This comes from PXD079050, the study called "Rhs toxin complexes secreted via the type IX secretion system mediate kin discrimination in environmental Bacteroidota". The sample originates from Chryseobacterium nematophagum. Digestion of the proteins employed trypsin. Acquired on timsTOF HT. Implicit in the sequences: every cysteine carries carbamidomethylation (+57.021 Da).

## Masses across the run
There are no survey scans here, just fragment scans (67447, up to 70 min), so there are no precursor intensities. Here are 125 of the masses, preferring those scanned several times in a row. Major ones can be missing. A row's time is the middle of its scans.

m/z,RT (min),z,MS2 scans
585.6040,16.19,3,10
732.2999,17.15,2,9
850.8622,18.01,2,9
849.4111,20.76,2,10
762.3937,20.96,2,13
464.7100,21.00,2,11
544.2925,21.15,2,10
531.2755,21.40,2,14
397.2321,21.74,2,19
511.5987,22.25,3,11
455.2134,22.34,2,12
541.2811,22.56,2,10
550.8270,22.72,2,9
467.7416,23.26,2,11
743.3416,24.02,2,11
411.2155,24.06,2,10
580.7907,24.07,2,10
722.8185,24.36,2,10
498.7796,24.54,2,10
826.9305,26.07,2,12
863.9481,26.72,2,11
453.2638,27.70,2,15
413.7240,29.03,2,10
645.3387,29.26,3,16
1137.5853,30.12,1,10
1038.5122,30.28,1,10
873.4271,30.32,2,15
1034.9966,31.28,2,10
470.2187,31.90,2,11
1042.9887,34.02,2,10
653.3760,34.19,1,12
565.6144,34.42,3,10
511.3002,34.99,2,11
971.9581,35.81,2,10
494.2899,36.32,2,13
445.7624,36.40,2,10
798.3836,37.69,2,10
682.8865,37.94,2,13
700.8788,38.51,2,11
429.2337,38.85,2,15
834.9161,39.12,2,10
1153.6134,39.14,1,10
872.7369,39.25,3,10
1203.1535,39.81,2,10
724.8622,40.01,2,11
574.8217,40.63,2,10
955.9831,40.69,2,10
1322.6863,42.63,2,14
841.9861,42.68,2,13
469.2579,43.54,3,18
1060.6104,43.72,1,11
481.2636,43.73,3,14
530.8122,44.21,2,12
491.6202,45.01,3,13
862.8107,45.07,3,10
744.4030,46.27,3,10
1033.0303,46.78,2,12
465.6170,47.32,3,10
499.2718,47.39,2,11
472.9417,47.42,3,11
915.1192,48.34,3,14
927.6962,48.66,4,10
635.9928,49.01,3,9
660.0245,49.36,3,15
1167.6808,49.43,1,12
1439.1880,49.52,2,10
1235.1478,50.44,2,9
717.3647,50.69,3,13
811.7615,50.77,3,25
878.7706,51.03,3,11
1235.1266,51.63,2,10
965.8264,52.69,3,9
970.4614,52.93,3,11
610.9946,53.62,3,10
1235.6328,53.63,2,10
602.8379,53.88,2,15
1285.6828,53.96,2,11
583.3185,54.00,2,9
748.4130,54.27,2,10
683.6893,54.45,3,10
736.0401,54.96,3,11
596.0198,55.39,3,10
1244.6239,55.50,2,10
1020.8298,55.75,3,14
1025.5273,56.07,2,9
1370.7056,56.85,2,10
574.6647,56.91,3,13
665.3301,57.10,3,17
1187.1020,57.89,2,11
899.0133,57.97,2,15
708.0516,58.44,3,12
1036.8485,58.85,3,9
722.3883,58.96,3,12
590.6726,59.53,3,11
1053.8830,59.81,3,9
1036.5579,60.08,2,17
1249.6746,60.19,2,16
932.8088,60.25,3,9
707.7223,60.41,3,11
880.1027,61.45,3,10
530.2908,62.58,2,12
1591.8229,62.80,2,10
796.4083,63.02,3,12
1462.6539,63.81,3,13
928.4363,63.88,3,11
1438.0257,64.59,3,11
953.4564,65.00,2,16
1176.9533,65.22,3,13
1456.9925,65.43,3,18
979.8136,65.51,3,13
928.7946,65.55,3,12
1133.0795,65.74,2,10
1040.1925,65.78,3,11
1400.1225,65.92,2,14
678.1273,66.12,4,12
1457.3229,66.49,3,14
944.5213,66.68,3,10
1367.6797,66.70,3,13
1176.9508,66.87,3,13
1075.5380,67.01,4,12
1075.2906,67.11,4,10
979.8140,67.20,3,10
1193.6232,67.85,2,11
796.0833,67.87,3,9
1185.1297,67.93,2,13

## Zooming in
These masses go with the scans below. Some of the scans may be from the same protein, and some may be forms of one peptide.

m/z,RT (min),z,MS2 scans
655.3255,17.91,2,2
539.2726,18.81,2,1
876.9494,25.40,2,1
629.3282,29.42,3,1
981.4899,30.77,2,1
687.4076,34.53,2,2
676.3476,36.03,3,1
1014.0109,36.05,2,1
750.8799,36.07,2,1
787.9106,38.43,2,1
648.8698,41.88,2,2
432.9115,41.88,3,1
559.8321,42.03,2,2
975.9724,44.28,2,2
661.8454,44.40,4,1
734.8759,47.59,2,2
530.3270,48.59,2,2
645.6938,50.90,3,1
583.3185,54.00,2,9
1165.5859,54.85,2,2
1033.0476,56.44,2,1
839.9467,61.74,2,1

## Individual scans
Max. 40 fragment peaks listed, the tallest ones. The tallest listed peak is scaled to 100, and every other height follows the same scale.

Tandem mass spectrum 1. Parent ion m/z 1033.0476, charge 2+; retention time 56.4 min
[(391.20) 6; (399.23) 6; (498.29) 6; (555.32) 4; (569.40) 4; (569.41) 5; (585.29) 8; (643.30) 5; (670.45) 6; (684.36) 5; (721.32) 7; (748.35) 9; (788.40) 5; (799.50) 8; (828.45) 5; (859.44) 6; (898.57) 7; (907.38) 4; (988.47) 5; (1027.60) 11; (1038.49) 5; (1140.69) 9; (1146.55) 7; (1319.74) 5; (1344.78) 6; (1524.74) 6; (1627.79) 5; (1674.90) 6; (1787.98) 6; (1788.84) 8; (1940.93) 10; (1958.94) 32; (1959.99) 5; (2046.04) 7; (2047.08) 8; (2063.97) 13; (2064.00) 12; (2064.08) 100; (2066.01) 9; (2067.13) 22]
Ion assignments: {"y5": 569.40, "y6": 670.45, "y7": 799.50, "y8": 898.57, "y9": 1027.60, "y10": 1140.69, "y12": 1344.78, "y15": 1674.90, "y16": 1787.98, "b3": 391.20, "b6": 721.32, "b9": 1038.49}
Match: NYLSNEGFIEVETPVLIK (confidence 99%)
From: Aspartate--tRNA ligase (aspS, A0A3M7L5V3)

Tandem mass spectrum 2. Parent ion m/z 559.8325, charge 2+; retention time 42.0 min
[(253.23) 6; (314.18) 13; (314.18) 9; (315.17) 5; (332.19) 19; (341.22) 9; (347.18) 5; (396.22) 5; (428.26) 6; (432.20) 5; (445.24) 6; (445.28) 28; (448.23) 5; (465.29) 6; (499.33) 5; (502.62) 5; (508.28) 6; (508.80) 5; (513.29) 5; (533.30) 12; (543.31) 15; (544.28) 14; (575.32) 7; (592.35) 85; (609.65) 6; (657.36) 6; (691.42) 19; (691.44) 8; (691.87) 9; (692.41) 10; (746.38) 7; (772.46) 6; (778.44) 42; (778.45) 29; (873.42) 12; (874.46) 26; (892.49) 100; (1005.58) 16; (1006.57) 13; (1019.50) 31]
Ion assignments: {"y3": 332.19, "y4": 445.28, "y5": 592.35, "y6": 691.42, "y7": 778.45, "y8": 892.49, "y9": 1005.58, "b3": 341.22, "b4": 428.26, "y3-H2O": 314.18, "y3-NH3": 315.17, "y5-NH3": 575.32, "y8-H2O": 874.46, "b6-NH3": 657.36}
Match: LLNSVFLQGK (confidence 99%)
From: Histidine kinase (D1632_11635, A0A3M7L8E5)

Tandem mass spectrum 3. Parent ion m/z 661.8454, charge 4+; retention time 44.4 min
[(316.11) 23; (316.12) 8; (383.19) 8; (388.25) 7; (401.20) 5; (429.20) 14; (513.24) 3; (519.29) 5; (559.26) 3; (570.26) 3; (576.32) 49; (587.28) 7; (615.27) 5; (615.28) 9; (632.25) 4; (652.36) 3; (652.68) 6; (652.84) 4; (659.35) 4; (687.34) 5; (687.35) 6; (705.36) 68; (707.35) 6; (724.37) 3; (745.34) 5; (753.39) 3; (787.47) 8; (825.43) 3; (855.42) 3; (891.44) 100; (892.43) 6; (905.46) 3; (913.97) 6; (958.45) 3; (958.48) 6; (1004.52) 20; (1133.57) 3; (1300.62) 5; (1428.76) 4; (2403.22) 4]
Ion assignments: -
Match: unassigned
A peptide near this m/z would explain some peaks: ADELWEGMQIK, charge 2, m/z 660.32; its peaks: b3 316.11, y3 388.25, b4 429.20, y4 519.29, y5 576.32, b5 615.27, y6 705.36, y7 891.44, y8 1004.52, y9 1133.57

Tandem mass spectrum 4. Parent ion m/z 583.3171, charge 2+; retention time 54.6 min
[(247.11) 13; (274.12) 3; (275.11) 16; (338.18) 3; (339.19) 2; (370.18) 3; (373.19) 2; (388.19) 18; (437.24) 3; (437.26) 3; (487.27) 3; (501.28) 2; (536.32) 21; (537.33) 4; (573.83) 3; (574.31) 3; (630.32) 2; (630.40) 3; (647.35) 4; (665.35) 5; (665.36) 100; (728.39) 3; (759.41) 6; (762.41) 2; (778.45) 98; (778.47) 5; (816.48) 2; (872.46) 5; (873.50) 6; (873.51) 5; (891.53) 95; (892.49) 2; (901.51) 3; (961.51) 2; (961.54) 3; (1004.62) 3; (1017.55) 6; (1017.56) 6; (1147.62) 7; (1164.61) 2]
Ion assignments: {"y5": 630.40, "y6": 816.48, "y7": 873.50, "y7++": 437.26, "y9": 1017.55, "b3-H2O": 274.12, "prec-NH3++": 574.31}
Match: FGSGWAWLIK as its M+1 isotope (confidence 85%)
From: Superoxide dismutase (D1632_03205, A0A3M7LE33)
Likely also present: CILLEVVYR, charge 2, m/z 582.82; its peaks: y4 536.32, y5 665.36, y6 778.45, y7 891.53, y8 1004.62

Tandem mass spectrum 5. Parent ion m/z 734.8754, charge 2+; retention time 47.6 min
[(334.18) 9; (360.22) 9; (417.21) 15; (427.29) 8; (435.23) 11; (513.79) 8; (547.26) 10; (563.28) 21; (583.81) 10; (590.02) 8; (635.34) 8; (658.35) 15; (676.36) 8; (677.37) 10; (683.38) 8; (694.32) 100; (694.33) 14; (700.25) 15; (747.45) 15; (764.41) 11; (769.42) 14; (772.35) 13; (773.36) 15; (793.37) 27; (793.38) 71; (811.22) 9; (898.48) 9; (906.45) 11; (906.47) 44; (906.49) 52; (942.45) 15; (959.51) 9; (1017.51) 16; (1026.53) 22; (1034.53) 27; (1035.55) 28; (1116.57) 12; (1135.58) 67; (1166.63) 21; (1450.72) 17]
Ion assignments: {"y4": 547.26, "y5": 694.32, "y6": 793.38, "y7": 906.47, "y8": 1034.53, "y9": 1135.58, "b3": 334.18, "b5": 563.28, "b6": 676.36, "y8-NH3": 1017.51, "b4-H2O": 417.21, "b6-H2O": 658.35}
Match: YGITQLVFDQER (confidence 99%)
From: Aspartate--tRNA ligase (aspS, A0A3M7L5V3)

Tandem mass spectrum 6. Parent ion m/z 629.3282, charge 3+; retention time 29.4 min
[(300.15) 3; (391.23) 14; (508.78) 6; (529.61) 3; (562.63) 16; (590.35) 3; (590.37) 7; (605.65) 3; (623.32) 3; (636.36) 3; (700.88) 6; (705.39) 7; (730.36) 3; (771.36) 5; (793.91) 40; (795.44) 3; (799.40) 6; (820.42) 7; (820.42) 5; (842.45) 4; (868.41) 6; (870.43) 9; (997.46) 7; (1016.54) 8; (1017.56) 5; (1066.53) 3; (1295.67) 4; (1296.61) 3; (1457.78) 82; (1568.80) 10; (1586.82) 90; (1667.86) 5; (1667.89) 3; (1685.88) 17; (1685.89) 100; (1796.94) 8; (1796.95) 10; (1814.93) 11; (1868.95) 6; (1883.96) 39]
Ion assignments: {"y3": 391.23, "y5": 590.37, "y6": 705.39, "y7": 820.42, "y9": 1016.54, "y9++": 508.78, "y11++": 636.36, "y12++": 700.88, "y13": 1457.78, "y14": 1586.82, "y14++": 793.91, "y14+++": 529.61, "y15": 1685.88, "y15+++": 562.63, "y16": 1814.93, "y16+++": 605.65, "b7": 771.36, "b8": 870.43, "b12": 1296.61, "y14-H2O": 1568.80, "y15-H2O": 1667.89, "y16-H2O": 1796.94, "prec-H2O+++": 623.32}
Match: AEVEGERVPVDDAKPFK (confidence 99%)
From: OsmC family peroxiredoxin (D1632_04230, A0A3M7LFE2)

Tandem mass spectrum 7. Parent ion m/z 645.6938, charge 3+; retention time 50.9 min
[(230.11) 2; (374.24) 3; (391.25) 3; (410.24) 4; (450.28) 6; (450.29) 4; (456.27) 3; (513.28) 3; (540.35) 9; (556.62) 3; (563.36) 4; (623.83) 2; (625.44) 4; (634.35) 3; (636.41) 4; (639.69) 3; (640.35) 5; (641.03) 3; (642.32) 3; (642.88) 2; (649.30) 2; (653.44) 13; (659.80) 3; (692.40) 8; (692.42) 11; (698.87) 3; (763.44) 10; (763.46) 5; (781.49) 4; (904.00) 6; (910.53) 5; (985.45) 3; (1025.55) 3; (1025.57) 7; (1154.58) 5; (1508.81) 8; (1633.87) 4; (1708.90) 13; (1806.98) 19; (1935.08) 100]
Ion assignments: {"y3": 450.28, "y4": 563.36, "y5": 692.40, "y6": 763.44, "y8": 1025.55, "y9": 1154.58, "y12": 1508.81, "y15": 1806.98, "y15++": 904.00, "b5": 540.35, "b6": 653.44, "b7": 781.49, "b7++": 391.25, "b8": 910.53, "b9": 1025.57, "b9++": 513.28, "b4-NH3": 410.24, "b6-NH3": 636.41, "a6": 625.44, "prec-H2O+++": 639.69, "prec": 1935.08}
Match: KVAQIIQEDFAELFRK (confidence 99%)
From: Ribosome-binding factor A (rbfA, A0A3M7TGP9)

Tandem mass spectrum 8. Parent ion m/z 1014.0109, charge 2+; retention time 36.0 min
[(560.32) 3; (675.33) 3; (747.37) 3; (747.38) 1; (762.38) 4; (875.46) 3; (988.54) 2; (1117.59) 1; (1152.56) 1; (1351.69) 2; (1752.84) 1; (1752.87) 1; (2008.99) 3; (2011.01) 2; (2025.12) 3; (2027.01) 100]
Ion assignments: {"y4": 560.32, "y6": 762.38, "y7": 875.46, "y8": 988.54, "y9": 1117.59, "y11": 1351.69, "b7": 747.37, "b10": 1152.56, "prec": 2027.01}
Match: FKEAAEAYEILSDEQKR (confidence 99%)
From: Chaperone protein DnaJ (dnaJ, A0A3M7TGW4)

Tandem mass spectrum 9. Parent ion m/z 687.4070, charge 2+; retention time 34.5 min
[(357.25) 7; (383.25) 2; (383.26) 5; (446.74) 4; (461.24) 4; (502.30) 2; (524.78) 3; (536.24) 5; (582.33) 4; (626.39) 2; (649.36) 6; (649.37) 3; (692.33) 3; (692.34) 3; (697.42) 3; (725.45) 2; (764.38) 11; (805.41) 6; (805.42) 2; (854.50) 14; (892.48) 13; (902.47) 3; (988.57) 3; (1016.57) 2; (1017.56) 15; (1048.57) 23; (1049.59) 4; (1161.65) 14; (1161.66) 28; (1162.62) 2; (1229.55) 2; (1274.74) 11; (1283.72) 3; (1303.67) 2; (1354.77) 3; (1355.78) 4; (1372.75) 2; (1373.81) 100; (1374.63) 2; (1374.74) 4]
Ion assignments: {"y3": 357.25, "y5": 649.36, "y6": 764.38, "y7": 892.48, "y7++": 446.74, "y9": 1048.57, "y9++": 524.78, "y10": 1161.65, "y11": 1274.74, "b4": 383.26, "b7": 725.45, "b8": 854.50, "b9": 1017.56, "y4-H2O": 502.30, "prec": 1373.81, "internal-KDEY": 536.24}
Match: VILGVKDEYPIK (confidence 99%)
From: Histidine kinase (D1632_11635, A0A3M7L8E5)

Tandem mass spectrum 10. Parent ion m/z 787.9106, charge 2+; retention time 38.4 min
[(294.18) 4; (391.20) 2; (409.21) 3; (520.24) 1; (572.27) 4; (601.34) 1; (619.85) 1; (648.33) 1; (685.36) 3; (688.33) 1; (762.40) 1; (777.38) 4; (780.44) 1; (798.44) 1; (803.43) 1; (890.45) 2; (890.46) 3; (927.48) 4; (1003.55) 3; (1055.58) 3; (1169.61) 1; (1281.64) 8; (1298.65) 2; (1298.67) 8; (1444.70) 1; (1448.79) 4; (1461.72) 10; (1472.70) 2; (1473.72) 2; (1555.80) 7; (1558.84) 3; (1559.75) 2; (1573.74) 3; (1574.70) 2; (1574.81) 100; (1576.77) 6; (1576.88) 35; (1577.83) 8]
Ion assignments: {"y2": 294.18, "y3": 409.21, "y4": 572.27, "y5": 685.36, "y6": 798.44, "y7": 927.48, "y8": 1055.58, "y10": 1298.67, "y11": 1461.72, "b3": 391.20, "b4": 520.24, "b5": 648.33, "b6": 777.38, "b7": 890.46, "b8": 1003.55, "b10": 1281.64, "y6-H2O": 780.44, "y11-NH3": 1444.70, "prec": 1574.81}
Match: IYNEKEIIYDFK (confidence 99%)
From: Uncharacterized protein (D1632_10245, A0A3M7LCL7)

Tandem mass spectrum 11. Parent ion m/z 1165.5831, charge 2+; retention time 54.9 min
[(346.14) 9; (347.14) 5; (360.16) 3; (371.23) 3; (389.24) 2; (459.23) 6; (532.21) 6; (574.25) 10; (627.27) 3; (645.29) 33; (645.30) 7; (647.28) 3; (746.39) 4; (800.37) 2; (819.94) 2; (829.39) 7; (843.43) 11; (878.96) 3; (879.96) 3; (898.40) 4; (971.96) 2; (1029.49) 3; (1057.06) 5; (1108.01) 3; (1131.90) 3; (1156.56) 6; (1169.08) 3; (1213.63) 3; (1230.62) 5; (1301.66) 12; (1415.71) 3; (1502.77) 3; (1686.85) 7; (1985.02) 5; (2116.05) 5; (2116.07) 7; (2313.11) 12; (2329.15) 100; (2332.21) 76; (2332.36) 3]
Ion assignments: {"y3": 389.24, "y6": 746.39, "y10": 1230.62, "y11": 1301.66, "y15++": 843.43, "y16++": 878.96, "y18": 1985.02, "y19": 2116.05, "b3": 346.14, "b4": 459.23, "b5": 574.25, "b6": 645.29, "b8": 829.39, "b10": 1029.49, "y3-H2O": 371.23, "b6-H2O": 627.27, "b9-H2O": 898.40, "prec-H2O++": 1156.56}
Match: DVMIDAPSSIANEQLDELELK (confidence 99%)
From: Aspartate--tRNA ligase (aspS, A0A3M7L5V3)

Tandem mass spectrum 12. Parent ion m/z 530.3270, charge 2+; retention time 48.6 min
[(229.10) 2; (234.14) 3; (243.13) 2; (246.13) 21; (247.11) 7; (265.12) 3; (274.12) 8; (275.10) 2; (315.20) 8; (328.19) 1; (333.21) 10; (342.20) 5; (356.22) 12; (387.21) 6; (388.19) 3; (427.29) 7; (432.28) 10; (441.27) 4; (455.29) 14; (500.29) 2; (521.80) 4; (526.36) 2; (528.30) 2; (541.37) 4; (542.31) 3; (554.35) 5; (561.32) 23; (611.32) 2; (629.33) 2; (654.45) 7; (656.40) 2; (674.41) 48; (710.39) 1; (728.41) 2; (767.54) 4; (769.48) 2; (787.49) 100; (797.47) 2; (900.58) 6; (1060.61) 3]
Ion assignments: {"y3": 315.20, "y5": 541.37, "y6": 654.45, "y7": 767.54, "b2-H2O": 275.10, "b3-H2O": 388.19, "a2": 265.12, "prec-NH3++": 521.80}
Match: EYLLLIPAK (confidence 90%)
From: Uncharacterized protein (D1632_10245, A0A3M7LCL7)
Likely also present: CILLEVVSK, charge 2, m/z 530.80; its peaks: y2 234.14, b2 274.12, y3 333.21, b3 387.21, y4 432.28, b4 500.29, y5 561.32, b5 629.33, y6 674.41, b6 728.41, y7 787.49, y8 900.58

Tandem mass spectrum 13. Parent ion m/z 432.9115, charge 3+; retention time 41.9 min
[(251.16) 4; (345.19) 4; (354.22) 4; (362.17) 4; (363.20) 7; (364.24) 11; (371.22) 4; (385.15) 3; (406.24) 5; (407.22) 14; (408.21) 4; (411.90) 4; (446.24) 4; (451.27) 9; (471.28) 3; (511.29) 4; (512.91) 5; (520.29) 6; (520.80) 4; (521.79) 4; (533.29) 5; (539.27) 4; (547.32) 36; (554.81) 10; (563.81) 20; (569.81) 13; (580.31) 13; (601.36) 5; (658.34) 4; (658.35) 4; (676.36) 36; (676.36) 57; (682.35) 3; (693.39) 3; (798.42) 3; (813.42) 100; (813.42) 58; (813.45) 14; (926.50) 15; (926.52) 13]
Ion assignments: {"y7": 813.42, "y8": 926.50, "y10++": 563.81, "b4": 371.22, "y10-H2O++": 554.81}
Match: IGLSIYDFLAGK (confidence 70%)
From: Glycerol-3-phosphate dehydrogenase/oxidase (D1632_03920, A0A3M7LF01), if the peptide is right

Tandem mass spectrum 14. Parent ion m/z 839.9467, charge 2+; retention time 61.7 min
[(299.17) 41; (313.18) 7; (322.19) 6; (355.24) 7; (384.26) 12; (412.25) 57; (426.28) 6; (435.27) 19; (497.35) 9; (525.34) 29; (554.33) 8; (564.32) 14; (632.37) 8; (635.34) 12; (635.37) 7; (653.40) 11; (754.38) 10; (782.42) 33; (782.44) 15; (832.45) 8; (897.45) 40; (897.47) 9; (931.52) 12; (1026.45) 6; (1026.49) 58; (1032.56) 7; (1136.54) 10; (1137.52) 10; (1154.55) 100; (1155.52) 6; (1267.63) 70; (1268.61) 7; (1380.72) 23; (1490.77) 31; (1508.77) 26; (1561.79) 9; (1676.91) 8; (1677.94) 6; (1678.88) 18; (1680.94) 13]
Ion assignments: {"y2": 322.19, "y3": 435.27, "y4": 564.32, "y5": 635.34, "y6": 782.42, "y7": 897.45, "y8": 1026.49, "y9": 1154.55, "y10": 1267.63, "y11": 1380.72, "y12": 1508.77, "b3": 299.17, "b4": 412.25, "b5": 525.34, "b6": 653.40, "b7": 782.44, "b8": 897.47, "y9-H2O": 1136.54, "y9-NH3": 1137.52, "y12-H2O": 1490.77, "y13-H2O": 1561.79, "a5": 497.35, "prec": 1678.88}
Match: VAQIIQEDFAELFR (confidence 99%)
From: Ribosome-binding factor A (rbfA, A0A3M7TGP9)

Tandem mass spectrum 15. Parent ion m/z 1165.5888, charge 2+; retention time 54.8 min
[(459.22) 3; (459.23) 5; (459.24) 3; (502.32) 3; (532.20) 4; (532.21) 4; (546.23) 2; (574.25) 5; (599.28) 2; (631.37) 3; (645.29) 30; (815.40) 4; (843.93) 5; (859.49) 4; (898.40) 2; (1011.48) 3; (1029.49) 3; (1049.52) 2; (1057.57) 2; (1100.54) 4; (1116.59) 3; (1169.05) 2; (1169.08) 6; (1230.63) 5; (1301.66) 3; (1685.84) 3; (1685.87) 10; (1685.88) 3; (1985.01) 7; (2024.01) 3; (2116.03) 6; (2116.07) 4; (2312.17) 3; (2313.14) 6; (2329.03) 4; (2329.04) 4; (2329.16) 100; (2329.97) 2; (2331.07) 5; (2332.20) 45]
Same precursor as scan 11 and at about the same time. The peaks in common include that scan's b4, b5, b6, b10, y10, y11, y18 and y19.
Ion assignments: {"y4": 502.32, "y5": 631.37, "y7": 859.49, "y9": 1116.59, "y10": 1230.63, "y11": 1301.66, "y15": 1685.87, "y18": 1985.01, "y19": 2116.03, "b4": 459.23, "b5": 574.25, "b6": 645.29, "b10": 1029.49, "b11": 1100.54, "y19-H2O++": 1049.52, "b9-H2O": 898.40, "b10-H2O": 1011.48}
Match: DVMIDAPSSIANEQLDELELK (confidence 99%)
From: Aspartate--tRNA ligase (aspS, A0A3M7L5V3)

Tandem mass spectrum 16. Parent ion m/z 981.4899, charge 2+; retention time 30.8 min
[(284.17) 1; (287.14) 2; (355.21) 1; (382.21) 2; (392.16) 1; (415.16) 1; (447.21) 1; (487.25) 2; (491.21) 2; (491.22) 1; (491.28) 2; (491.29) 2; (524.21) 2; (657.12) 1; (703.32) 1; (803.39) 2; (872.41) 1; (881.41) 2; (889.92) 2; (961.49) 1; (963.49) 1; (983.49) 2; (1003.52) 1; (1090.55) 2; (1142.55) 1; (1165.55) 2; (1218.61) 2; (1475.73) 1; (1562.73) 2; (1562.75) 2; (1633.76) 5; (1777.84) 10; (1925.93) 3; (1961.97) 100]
Ion assignments: {"y12": 1475.73, "y13": 1562.75, "y14": 1633.76, "b9": 961.49, "b10": 1090.55, "b4-NH3": 382.21}
Match: AQKASQLSFEKYCSVSK as its M+1 isotope (confidence 60%); or AQ(deam)KASQLSFEKYCSVSK (confidence 20%)
A deamidated peptide is hard to tell from a heavier isotope of the unmodified one.
From: OsmC family peroxiredoxin (D1632_04230, A0A3M7LFE2), if the peptide is right

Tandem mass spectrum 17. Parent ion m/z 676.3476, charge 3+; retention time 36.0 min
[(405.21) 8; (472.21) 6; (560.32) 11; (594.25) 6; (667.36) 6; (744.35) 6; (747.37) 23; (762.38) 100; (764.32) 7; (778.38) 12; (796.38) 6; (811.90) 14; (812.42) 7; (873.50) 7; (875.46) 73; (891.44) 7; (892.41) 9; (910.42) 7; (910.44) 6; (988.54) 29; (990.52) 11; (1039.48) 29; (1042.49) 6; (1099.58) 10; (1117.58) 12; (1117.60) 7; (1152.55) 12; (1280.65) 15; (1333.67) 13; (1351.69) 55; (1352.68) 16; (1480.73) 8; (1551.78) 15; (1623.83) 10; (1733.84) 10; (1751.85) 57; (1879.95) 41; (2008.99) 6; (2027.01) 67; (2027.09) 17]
Same neutral mass as scan 8, in a different charge state and at about the same time. The peaks in common include scan 8's b7, b10, y4, y6, y7, y8, y9 and y11.
Ion assignments: {"y4": 560.32, "y6": 762.38, "y7": 875.46, "y8": 988.54, "y9": 1117.58, "y10": 1280.65, "y11": 1351.69, "y12": 1480.73, "y13": 1551.78, "y14++": 811.90, "y15": 1751.85, "y16": 1879.95, "b3": 405.21, "b7": 747.37, "b8": 910.42, "b9": 1039.48, "b10": 1152.55, "b12": 1352.68, "y6-H2O": 744.35, "y9-H2O": 1099.58, "y11-H2O": 1333.67, "y15-H2O": 1733.84, "b8-H2O": 892.41, "prec": 2027.01}
Match: FKEAAEAYEILSDEQKR (confidence 99%)
From: Chaperone protein DnaJ (dnaJ, A0A3M7TGW4)

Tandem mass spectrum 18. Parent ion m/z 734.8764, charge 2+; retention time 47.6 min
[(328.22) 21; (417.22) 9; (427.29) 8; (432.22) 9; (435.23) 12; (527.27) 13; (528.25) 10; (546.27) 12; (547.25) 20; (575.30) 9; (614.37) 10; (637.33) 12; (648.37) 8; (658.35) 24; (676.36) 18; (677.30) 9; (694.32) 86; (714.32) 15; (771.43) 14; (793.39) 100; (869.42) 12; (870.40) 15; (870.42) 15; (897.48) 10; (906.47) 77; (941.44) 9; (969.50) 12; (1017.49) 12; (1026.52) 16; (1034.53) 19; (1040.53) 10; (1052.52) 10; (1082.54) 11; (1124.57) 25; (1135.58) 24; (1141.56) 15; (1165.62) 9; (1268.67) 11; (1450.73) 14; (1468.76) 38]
Same precursor as scan 5 and at about the same time. The peaks in common include that scan's b6, y4, y5, y6, y7, y8 and y9.
Ion assignments: {"y3": 432.22, "y4": 547.25, "y5": 694.32, "y6": 793.39, "y7": 906.47, "y8": 1034.53, "y9": 1135.58, "b4": 435.23, "b6": 676.36, "y5-NH3": 677.30, "y8-NH3": 1017.49, "b4-H2O": 417.22, "b6-H2O": 658.35, "prec": 1468.76}
Match: YGITQLVFDQER (confidence 99%)
From: Aspartate--tRNA ligase (aspS, A0A3M7L5V3)

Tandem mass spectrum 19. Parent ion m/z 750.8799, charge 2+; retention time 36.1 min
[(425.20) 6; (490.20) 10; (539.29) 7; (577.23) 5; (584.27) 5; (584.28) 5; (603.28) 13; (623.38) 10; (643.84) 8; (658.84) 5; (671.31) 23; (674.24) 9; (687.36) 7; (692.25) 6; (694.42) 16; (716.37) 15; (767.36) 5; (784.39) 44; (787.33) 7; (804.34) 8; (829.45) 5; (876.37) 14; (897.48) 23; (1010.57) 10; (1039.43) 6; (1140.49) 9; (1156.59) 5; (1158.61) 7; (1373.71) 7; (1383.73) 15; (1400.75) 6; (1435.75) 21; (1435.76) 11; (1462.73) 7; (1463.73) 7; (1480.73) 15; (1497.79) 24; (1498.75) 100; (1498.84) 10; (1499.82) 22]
Ion assignments: {"y5": 584.28, "y6": 671.31, "y7": 784.39, "y8": 897.48, "y9": 1010.57, "b5": 490.20, "b6": 603.28, "b7": 716.37, "b8": 829.45, "y7-NH3": 767.36, "b6-CH4SO": 539.29}
Match: GGDLM(ox)LILSGNEHK as its M+1 isotope (confidence 90%)
From: Aspartate--tRNA ligase (aspS, A0A3M7L5V3)

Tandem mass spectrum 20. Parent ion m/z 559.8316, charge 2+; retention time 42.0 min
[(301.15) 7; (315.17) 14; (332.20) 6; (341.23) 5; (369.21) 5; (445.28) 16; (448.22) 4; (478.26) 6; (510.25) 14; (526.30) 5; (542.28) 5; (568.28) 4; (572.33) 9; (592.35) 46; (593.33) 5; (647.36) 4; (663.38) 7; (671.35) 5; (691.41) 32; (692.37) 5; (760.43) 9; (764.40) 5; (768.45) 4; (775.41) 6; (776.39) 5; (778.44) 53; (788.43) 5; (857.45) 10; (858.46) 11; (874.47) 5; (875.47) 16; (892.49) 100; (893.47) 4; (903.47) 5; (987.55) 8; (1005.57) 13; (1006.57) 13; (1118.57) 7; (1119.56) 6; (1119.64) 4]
The same precursor as scan 2 and at about the same time. Recurring here: scan 2's b3, y3, y4, y5, y6, y7, y8 and y9.
Ion assignments: {"y3": 332.20, "y4": 445.28, "y5": 592.35, "y6": 691.41, "y7": 778.44, "y8": 892.49, "y9": 1005.57, "b3": 341.23, "y3-NH3": 315.17, "y7-H2O": 760.43, "y8-H2O": 874.47, "y8-NH3": 875.47, "y9-H2O": 987.55, "internal-NSVF": 448.22, "y9 13C": 1006.57}
Match: LLNSVFLQGK (confidence 99%)
From: Histidine kinase (D1632_11635, A0A3M7L8E5)

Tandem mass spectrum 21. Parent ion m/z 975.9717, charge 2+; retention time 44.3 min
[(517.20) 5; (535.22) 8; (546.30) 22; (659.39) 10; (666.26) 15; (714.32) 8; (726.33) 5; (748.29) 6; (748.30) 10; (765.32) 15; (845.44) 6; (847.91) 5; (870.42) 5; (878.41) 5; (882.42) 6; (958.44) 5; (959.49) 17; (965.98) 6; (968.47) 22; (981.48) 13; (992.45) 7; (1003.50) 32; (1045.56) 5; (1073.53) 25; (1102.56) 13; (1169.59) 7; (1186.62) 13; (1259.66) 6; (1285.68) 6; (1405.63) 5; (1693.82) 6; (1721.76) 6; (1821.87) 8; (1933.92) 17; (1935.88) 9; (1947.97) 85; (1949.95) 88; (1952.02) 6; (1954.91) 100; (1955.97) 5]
Ion assignments: {"y6": 546.30, "y7": 659.39, "y10": 959.49, "y11": 1073.53, "y12": 1186.62, "y13": 1285.68, "y16++": 847.91, "b5": 535.22, "b6": 666.26, "b7": 765.32, "b8": 878.41, "b9": 992.45, "b13": 1405.63, "y12-NH3": 1169.59, "b7-NH3": 748.30}
Match: ANAYDMVLNGNEIGGGSIR (confidence 90%)
From: Aspartate--tRNA ligase (aspS, A0A3M7L5V3)

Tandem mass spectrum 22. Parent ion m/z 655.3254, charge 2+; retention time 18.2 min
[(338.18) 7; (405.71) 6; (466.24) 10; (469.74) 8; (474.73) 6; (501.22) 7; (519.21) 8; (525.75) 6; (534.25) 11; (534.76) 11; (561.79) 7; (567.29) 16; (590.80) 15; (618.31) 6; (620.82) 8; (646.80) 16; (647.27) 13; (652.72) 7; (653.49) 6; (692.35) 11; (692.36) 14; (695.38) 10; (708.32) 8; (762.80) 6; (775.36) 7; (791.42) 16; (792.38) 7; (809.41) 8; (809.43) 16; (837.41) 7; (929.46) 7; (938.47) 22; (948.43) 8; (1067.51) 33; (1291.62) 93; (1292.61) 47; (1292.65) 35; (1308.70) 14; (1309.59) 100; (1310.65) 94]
Ion assignments: {"y2": 338.18, "y3": 466.24, "y4": 567.29, "y5": 695.38, "y6": 809.43, "y7": 938.47, "y7++": 469.74, "y8": 1067.51, "y8++": 534.25, "y9++": 590.80, "b4": 501.22, "y6-H2O": 791.42, "y8-NH3++": 525.75, "prec-NH3++": 646.80}
Match: EIEENKTQYR (confidence 99%)
From: Ribosome-binding factor A (rbfA, A0A3M7TGP9)

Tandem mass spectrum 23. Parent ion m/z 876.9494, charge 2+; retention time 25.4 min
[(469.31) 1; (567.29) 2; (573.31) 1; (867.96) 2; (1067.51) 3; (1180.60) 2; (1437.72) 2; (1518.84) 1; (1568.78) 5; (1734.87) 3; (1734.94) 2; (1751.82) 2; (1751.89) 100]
Ion assignments: {"y4": 567.29, "y8": 1067.51, "y9": 1180.60, "y11": 1437.72, "y12": 1568.78, "b5": 573.31}
Match: AIMKEIEENKTQYR (confidence 90%)
From: Ribosome-binding factor A (rbfA, A0A3M7TGP9)

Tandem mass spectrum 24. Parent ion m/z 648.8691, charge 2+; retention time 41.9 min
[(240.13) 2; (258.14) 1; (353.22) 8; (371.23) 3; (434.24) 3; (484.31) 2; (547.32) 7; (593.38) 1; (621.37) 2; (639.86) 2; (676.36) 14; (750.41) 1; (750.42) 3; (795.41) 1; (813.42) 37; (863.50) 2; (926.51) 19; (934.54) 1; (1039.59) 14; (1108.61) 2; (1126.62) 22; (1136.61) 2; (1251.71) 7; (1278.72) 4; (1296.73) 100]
Ion assignments: {"y7": 813.42, "y8": 926.51, "y10": 1126.62, "b4": 371.23, "b5": 484.31, "y3-NH3": 258.14, "y7-H2O": 795.41, "y10-H2O": 1108.61, "b4-H2O": 353.22, "prec-H2O++": 639.86, "prec": 1296.73}
Match: IGLSIYDFLAGK (confidence 45%); or IGSLIYDFLAGK (confidence 40%)
The peaks leave doubt about the order of one residue pair.
From: Glycerol-3-phosphate dehydrogenase/oxidase (D1632_03920, A0A3M7LF01), if the peptide is right

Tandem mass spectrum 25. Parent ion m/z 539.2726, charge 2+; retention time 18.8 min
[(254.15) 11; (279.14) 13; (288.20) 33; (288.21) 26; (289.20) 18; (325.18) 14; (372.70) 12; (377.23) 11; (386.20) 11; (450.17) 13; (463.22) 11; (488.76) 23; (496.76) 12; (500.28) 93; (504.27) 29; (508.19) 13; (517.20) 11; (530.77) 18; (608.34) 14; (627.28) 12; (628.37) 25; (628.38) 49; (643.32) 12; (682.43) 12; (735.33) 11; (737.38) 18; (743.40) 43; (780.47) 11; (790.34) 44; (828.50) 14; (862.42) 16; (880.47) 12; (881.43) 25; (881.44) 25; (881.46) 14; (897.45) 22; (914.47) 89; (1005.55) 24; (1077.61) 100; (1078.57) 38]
Ion assignments: {"y2": 288.21, "y4": 500.28, "y5": 628.38, "y6": 743.40, "y8": 914.47, "b4": 450.17, "b7": 790.34, "y8-NH3": 897.45}
Match: YGNDKPDIR (confidence 99%)
From: Aspartate--tRNA ligase (aspS, A0A3M7L5V3)

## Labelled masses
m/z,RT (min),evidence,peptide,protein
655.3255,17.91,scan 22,EIEENKTQYR,rbfA
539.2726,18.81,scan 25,YGNDKPDIR,aspS
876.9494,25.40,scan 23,AIMKEIEENKTQYR,rbfA
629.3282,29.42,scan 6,AEVEGERVPVDDAKPFK,OsmC family peroxiredoxin (A0A3M7LFE2)
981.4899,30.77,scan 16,AQKASQLSFEKYCSVSK as its M+1 isotope (uncertain),"OsmC family peroxiredoxin (A0A3M7LFE2), if the peptide is right"
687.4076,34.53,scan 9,VILGVKDEYPIK,Histidine kinase (A0A3M7L8E5)
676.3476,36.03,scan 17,FKEAAEAYEILSDEQKR,dnaJ
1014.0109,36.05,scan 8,FKEAAEAYEILSDEQKR,dnaJ
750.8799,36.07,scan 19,GGDLM(ox)LILSGNEHK as its M+1 isotope,aspS
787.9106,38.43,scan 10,IYNEKEIIYDFK,Uncharacterized protein (A0A3M7LCL7)
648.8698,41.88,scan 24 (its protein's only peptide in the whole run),IGLSIYDFLAGK (only a guess),"Glycerol-3-phosphate dehydrogenase/oxidase (A0A3M7LF01), if the peptide is right (rests on one peptide)"
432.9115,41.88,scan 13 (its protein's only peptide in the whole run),IGLSIYDFLAGK (uncertain),"Glycerol-3-phosphate dehydrogenase/oxidase (A0A3M7LF01), if the peptide is right (rests on one peptide)"
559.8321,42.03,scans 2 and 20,LLNSVFLQGK,Histidine kinase (A0A3M7L8E5)
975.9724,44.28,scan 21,ANAYDMVLNGNEIGGGSIR,aspS
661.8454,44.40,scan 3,unlabelled,-
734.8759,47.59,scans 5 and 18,YGITQLVFDQER,aspS
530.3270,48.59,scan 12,EYLLLIPAK,Uncharacterized protein (A0A3M7LCL7)
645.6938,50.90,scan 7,KVAQIIQEDFAELFRK,rbfA
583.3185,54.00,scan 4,FGSGWAWLIK as its M+1 isotope,Superoxide dismutase (A0A3M7LE33)
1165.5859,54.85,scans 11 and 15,DVMIDAPSSIANEQLDELELK,aspS
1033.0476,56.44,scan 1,NYLSNEGFIEVETPVLIK,aspS
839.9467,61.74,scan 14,VAQIIQEDFAELFR,rbfA

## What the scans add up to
- Scans 1, 5, 11, 15, 18, 19, 21 and 25: 6 peptides of Aspartate--tRNA ligase (aspS, A0A3M7L5V3). These scans cover residues 43-54, 153-170, 282-290, 384-397, 468-486 and 559-579 of its 584 residues.
- Scans 2, 9 and 20: 2 peptides of Histidine kinase (D1632_11635, A0A3M7L8E5). These scans cover residues 40-61 of its 220 residues.
- Scans 7, 14, 22 and 23: 4 peptides of Ribosome-binding factor A (rbfA, A0A3M7TGP9). These scans cover residues 8-23 and 62-75 of its 119 residues.
- Scans 10 and 12: 2 peptides of Uncharacterized protein (D1632_10245, A0A3M7LCL7). These scans cover residues 31-39 and 59-70 of its 102 residues.